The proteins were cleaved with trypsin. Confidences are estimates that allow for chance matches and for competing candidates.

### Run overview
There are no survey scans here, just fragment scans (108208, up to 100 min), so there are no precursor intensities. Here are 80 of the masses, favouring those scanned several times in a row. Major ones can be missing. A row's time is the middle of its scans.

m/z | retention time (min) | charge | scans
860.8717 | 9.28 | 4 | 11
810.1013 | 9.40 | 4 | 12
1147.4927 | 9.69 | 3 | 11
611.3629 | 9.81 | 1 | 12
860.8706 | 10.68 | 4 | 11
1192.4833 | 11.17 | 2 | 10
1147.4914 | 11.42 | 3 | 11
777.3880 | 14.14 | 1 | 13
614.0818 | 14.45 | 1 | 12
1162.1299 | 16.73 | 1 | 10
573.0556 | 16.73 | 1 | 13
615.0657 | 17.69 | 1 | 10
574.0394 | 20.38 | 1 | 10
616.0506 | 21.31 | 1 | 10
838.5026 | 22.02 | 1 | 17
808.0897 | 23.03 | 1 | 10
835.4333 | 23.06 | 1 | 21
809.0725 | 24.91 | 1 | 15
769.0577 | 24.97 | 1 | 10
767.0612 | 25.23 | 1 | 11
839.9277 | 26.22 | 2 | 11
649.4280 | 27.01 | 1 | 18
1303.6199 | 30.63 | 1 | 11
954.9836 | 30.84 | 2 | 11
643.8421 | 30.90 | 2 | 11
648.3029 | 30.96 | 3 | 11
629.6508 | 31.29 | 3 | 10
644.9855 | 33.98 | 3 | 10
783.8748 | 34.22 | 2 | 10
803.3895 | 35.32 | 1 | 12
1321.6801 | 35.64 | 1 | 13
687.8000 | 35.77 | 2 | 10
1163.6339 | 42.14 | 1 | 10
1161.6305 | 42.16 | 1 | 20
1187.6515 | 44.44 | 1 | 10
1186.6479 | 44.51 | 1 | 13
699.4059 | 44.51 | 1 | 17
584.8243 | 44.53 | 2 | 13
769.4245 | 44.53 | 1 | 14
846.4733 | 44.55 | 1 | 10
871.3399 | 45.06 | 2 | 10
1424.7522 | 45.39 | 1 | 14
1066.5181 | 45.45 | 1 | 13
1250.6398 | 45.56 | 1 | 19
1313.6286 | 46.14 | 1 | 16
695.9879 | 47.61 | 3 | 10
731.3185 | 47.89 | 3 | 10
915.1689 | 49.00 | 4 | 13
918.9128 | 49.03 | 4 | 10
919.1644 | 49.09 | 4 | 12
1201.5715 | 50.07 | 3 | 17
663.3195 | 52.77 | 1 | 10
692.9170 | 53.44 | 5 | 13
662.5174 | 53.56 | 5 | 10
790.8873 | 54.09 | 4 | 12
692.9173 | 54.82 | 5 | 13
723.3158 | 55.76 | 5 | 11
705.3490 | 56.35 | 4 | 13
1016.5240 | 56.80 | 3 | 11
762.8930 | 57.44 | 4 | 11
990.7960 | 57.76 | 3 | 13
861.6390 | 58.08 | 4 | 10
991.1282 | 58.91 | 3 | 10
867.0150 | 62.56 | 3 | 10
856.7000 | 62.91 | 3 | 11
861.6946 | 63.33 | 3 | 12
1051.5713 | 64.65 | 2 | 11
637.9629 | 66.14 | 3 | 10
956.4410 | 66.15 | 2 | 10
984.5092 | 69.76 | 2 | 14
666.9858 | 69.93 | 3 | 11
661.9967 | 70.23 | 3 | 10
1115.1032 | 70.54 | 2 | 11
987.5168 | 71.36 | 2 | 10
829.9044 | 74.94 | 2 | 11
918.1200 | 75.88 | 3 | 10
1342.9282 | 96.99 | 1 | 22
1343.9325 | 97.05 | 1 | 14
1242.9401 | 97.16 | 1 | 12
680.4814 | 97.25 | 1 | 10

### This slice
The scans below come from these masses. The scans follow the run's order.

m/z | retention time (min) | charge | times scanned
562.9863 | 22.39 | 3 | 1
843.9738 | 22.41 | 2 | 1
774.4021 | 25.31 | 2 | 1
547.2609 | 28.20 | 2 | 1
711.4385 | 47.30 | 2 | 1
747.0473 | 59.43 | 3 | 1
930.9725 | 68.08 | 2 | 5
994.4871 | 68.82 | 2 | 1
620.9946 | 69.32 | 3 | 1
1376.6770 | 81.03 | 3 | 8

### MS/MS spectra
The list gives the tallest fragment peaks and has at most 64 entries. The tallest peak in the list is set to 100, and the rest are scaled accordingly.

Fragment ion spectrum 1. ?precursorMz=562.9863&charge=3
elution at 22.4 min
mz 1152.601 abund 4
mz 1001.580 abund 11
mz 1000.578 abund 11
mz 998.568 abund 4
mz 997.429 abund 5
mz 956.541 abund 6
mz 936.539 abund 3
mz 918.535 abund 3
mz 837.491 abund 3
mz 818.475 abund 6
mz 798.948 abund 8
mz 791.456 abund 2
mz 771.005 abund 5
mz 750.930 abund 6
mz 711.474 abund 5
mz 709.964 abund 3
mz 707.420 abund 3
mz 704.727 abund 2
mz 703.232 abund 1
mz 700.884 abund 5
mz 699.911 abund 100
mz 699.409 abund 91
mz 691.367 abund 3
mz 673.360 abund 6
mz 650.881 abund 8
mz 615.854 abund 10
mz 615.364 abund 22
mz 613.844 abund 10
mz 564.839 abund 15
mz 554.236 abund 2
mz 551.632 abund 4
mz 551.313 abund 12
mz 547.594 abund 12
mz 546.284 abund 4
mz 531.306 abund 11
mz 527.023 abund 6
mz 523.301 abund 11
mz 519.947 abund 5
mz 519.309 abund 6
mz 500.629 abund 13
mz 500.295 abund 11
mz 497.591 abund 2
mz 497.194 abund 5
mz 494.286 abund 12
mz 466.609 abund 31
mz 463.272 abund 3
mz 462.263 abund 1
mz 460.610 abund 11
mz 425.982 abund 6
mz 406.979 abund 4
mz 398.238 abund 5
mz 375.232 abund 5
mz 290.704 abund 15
Peaks accounted for: 375.23 is y3, 398.24 is int(PATK), 462.26 is y4, 466.61 is y13+++, 546.28 is y5-NH3, 564.84 is y10++, 615.36 is y11++, 650.88 is y12++, 673.36 is y6-H2O, 691.37 is y6, 699.41 is y13++, 699.91 is y13++ M+1, 1000.58 is y9, 1001.58 is y9 M+1
Top candidate: TSTPATKPIVQTSSLR - very high

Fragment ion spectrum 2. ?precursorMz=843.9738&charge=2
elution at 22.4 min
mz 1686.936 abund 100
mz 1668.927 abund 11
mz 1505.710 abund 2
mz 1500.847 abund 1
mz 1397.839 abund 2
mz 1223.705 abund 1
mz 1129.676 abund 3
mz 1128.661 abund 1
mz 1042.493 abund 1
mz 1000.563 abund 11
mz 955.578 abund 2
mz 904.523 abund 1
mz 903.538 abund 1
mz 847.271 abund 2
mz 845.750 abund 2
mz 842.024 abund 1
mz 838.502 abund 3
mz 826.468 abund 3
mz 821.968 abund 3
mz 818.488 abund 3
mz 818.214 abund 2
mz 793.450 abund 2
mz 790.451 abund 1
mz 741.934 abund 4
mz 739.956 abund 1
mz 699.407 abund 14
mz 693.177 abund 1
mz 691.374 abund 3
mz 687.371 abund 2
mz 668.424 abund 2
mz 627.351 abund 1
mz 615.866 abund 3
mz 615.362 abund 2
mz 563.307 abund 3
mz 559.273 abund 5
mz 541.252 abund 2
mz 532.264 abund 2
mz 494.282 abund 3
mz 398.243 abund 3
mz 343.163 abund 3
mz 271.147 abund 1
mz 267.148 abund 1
The same neutral mass as scan 1, at another charge and at about the same time. Shared peaks include that scan's y6, y9, y11++ and y13++.
Peaks accounted for: 398.24 is int(PATK), 541.25 is b6-H2O, 559.27 is b6, 563.31 is y5, 615.36 is y11++, 615.87 is y11++ M+1, 687.37 is b7, 691.37 is y6, 699.41 is y13++, 790.45 is y7, 793.45 is y15++, 903.54 is y8, 1000.56 is y9, 1128.66 is y10, 1397.84 is y13, 1686.94 is p
Top candidate: TSTPATKPIVQTSSLR - very high

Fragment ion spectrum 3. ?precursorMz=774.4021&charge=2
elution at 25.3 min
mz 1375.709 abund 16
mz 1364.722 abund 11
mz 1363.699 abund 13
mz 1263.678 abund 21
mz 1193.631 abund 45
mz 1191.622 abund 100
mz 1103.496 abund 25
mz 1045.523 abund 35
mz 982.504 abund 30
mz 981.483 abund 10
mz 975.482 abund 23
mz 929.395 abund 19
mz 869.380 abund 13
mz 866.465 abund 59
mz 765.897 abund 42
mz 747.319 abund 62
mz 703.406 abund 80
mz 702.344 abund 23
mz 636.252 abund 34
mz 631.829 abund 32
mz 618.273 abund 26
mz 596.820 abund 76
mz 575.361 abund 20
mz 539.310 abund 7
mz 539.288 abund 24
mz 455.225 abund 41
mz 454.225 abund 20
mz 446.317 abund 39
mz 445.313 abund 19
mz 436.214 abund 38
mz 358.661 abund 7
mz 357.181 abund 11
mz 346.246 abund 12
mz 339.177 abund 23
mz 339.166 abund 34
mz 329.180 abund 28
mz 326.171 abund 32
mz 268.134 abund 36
Peaks accounted for: 268.13 is b3-H2O, 326.17 is int(PLD), 329.18 is a4, 339.17 is b4-H2O, 346.25 is y3, 357.18 is b4, 436.21 is b5-H2O, 445.31 is y4, 454.23 is b5, 618.27 is int(PLDYE), 631.83 is y11++, 703.41 is y6, 747.32 is int(PLDYEE), 765.90 is p-NH3++, 866.47 is y7, 981.48 is y8, 1103.50 is b10, 1191.62 is y10, 1363.70 is y12
Top candidate: SPTAPLDYEEVKAK - very high

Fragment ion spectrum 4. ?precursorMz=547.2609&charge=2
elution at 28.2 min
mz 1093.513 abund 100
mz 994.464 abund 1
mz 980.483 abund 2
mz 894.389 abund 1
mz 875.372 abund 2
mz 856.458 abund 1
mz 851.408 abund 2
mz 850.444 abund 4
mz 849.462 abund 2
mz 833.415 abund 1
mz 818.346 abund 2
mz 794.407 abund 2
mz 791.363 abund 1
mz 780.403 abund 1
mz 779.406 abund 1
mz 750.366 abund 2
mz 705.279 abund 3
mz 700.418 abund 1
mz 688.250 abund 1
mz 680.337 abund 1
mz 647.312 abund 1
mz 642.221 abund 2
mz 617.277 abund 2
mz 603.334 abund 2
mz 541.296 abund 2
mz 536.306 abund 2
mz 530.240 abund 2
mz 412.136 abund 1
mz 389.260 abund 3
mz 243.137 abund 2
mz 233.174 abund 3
Peaks accounted for: -
Top candidate: not identified

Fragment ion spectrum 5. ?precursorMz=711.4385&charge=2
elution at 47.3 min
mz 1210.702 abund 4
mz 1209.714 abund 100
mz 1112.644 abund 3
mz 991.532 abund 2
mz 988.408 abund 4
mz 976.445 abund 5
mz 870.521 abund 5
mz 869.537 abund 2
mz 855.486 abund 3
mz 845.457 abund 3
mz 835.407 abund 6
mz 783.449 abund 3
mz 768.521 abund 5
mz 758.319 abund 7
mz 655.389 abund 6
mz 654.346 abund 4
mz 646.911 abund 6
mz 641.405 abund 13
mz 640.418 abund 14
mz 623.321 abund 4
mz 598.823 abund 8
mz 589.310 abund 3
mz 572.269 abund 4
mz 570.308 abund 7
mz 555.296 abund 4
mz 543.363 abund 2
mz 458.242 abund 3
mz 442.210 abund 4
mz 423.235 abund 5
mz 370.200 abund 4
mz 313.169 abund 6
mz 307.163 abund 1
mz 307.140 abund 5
Peaks accounted for: 442.21 is int(PGWT), 543.36 is y5, 570.31 is int(PGWTK), 640.42 is y6, 768.52 is y7, 1112.64 is y10, 1209.71 is y11
Top candidate: LVPGWTKPIVVGR - high

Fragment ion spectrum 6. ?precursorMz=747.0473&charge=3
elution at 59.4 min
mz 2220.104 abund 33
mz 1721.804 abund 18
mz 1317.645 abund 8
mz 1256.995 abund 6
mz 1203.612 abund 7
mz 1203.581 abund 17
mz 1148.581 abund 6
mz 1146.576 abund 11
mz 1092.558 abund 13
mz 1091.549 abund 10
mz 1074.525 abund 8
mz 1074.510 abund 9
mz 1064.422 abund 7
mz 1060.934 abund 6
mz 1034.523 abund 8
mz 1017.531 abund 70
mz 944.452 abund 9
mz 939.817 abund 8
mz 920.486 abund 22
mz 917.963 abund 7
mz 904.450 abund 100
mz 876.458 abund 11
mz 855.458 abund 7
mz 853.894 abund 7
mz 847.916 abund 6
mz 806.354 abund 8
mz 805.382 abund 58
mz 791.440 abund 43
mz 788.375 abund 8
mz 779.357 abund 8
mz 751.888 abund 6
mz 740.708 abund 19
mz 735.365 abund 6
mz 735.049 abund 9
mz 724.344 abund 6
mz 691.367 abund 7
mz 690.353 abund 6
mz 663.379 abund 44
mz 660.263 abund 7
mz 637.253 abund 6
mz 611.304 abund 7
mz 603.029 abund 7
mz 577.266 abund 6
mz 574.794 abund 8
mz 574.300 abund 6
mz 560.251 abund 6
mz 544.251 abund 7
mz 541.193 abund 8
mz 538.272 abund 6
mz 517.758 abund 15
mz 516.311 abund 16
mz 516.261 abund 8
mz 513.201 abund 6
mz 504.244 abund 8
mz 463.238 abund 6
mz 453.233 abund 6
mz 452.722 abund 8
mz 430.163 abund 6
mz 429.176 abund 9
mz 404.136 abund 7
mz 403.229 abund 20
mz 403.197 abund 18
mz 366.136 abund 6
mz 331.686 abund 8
Peaks accounted for: -
Top candidate: no reliable match

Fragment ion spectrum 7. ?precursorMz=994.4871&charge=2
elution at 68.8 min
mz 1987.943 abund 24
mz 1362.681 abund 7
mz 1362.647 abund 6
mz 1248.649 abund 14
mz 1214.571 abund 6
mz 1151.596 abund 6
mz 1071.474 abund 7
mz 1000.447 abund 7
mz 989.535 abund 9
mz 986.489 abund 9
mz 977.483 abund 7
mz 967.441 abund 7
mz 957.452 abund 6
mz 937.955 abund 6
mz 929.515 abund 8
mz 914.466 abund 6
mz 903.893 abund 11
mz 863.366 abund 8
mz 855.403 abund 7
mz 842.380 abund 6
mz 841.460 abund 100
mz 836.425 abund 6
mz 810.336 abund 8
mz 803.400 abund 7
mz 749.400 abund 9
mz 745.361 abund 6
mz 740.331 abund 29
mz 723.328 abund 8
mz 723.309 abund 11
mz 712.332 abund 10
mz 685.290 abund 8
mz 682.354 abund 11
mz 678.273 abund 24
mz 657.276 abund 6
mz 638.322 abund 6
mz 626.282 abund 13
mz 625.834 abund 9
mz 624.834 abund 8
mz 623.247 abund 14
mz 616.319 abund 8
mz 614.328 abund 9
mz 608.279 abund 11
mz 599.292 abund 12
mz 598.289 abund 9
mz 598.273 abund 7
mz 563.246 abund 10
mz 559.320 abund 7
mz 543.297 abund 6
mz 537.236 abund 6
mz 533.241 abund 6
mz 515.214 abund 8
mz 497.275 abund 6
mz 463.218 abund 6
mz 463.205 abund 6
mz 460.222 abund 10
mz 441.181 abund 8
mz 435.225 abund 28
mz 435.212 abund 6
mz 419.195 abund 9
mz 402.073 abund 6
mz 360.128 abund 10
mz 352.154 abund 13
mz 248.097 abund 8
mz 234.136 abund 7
Peaks accounted for: 435.23 is a4, 441.18 is int(YYN), 463.22 is b4, 559.32 is y5, 598.29 is a5, 608.28 is b5-H2O, 616.32 is y12-NH3++, 624.83 is y12++, 626.28 is b5, 712.33 is a6, 723.31 is b6-NH3, 740.33 is b6, 841.46 is y9, 1000.45 is b8, 1151.60 is y11, 1248.65 is y12, 1362.68 is y13
Top candidate: EGLYYNPYFPGGAIAMPK - high

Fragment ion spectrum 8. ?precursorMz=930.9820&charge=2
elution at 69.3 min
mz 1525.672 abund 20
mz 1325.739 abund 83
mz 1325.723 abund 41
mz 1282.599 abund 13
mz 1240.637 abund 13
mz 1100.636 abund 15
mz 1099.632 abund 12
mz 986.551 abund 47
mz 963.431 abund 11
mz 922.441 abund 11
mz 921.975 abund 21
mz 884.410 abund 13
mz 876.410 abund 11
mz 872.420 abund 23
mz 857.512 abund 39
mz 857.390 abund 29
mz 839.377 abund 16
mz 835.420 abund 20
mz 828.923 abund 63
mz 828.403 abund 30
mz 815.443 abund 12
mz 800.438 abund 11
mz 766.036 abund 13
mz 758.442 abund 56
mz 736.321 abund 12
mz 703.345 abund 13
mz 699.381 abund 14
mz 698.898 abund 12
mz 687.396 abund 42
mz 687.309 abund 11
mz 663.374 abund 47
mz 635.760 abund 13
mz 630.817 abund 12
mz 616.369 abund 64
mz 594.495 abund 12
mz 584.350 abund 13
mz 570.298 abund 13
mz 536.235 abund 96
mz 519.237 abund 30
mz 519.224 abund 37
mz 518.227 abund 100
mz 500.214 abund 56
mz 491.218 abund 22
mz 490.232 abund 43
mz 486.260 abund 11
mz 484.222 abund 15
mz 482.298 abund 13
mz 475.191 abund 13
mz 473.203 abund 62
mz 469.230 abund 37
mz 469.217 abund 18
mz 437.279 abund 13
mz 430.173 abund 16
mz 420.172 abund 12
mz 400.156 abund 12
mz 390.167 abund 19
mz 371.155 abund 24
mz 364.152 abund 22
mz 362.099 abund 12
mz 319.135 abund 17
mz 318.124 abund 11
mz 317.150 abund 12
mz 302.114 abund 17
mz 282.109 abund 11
Peaks accounted for: 364.15 is b3, 469.23 is int(PELE), 518.23 is b5-H2O, 536.24 is b5, 616.37 is y6, 663.37 is y13++, 687.40 is y7, 698.90 is y14++, 758.44 is y8, 857.39 is b8-H2O, 857.51 is y9, 921.98 is p-H2O++, 986.55 is y10, 1099.63 is y11, 1100.64 is y11 M+1, 1325.74 is y13
Top candidate: FDTTAPELEVAAGELGIK - very high

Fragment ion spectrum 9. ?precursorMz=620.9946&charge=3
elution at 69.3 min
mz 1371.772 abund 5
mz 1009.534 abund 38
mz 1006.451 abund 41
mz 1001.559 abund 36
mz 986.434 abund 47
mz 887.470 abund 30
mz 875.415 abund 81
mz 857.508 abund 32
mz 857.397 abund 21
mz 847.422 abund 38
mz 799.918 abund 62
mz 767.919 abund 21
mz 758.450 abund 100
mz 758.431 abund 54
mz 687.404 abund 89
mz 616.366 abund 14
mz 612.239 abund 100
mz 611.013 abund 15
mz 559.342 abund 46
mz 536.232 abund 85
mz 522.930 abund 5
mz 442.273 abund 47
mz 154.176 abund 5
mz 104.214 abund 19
Same neutral mass as scan 8, at another charge and at about the same time. Shared peaks include scan 8's b5, y6, y7 and y9.
Peaks accounted for: 536.23 is b5, 559.34 is y5, 616.37 is y6, 687.40 is y7, 847.42 is a8, 857.40 is b8-H2O, 857.51 is y9, 875.42 is b8
Top candidate: FDTTAPELEVAAGELGIK - high

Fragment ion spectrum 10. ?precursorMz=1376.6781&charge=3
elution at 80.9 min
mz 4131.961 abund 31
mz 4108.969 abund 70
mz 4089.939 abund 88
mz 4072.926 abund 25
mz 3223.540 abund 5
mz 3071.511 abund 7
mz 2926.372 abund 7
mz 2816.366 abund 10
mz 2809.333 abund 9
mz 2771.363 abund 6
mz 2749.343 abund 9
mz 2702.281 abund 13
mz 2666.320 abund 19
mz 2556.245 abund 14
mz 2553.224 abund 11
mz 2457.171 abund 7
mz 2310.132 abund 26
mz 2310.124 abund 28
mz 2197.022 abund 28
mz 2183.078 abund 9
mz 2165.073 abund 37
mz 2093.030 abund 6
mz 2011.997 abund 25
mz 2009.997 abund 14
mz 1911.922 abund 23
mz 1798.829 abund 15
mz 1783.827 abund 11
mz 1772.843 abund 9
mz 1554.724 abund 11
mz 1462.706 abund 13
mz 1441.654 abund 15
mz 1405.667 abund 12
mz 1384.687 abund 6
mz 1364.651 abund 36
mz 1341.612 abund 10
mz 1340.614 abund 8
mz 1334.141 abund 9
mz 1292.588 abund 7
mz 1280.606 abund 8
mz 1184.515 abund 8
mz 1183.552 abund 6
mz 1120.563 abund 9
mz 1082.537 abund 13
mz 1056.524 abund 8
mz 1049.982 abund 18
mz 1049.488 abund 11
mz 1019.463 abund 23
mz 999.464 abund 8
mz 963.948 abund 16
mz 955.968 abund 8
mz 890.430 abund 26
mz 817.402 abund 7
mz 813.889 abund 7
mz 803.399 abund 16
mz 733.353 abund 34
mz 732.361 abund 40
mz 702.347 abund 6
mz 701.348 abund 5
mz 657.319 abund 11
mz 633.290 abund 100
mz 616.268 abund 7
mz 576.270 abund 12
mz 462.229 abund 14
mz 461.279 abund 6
Peaks accounted for: 657.32 is y11++, 732.36 is b6, 803.40 is b7, 813.89 is y14++, 890.43 is b8, 999.46 is y17-NH3++, 1364.65 is y25-NH3++, 1911.92 is y16
Top candidate: RVMECLASGILLPGGPGLHDPCERDPTDALSYM(ox)TIQQK - very low; alternatively RVMECLASGILLP(ox)GGPGLHDPCERDPTDALSYMTIQQK - very low; alternatively RVMECLASGILLPGGP(ox)GLHDPCERDPTDALSYMTIQQK - very low
Too few site-determining ions to place the modification firmly.

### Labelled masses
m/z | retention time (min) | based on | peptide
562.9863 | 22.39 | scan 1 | TSTPATKPIVQTSSLR
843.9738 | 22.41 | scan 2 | TSTPATKPIVQTSSLR
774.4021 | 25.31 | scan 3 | SPTAPLDYEEVKAK
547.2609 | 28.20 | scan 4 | not assigned
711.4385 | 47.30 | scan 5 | LVPGWTKPIVVGR
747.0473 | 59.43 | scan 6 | not assigned
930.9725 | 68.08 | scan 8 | FDTTAPELEVAAGELGIK
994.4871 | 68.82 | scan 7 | EGLYYNPYFPGGAIAMPK
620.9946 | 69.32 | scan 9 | FDTTAPELEVAAGELGIK
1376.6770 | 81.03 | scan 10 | RVMECLASGILLPGGPGLHDPCERDPTDALSYM(ox)TIQQK (only a guess)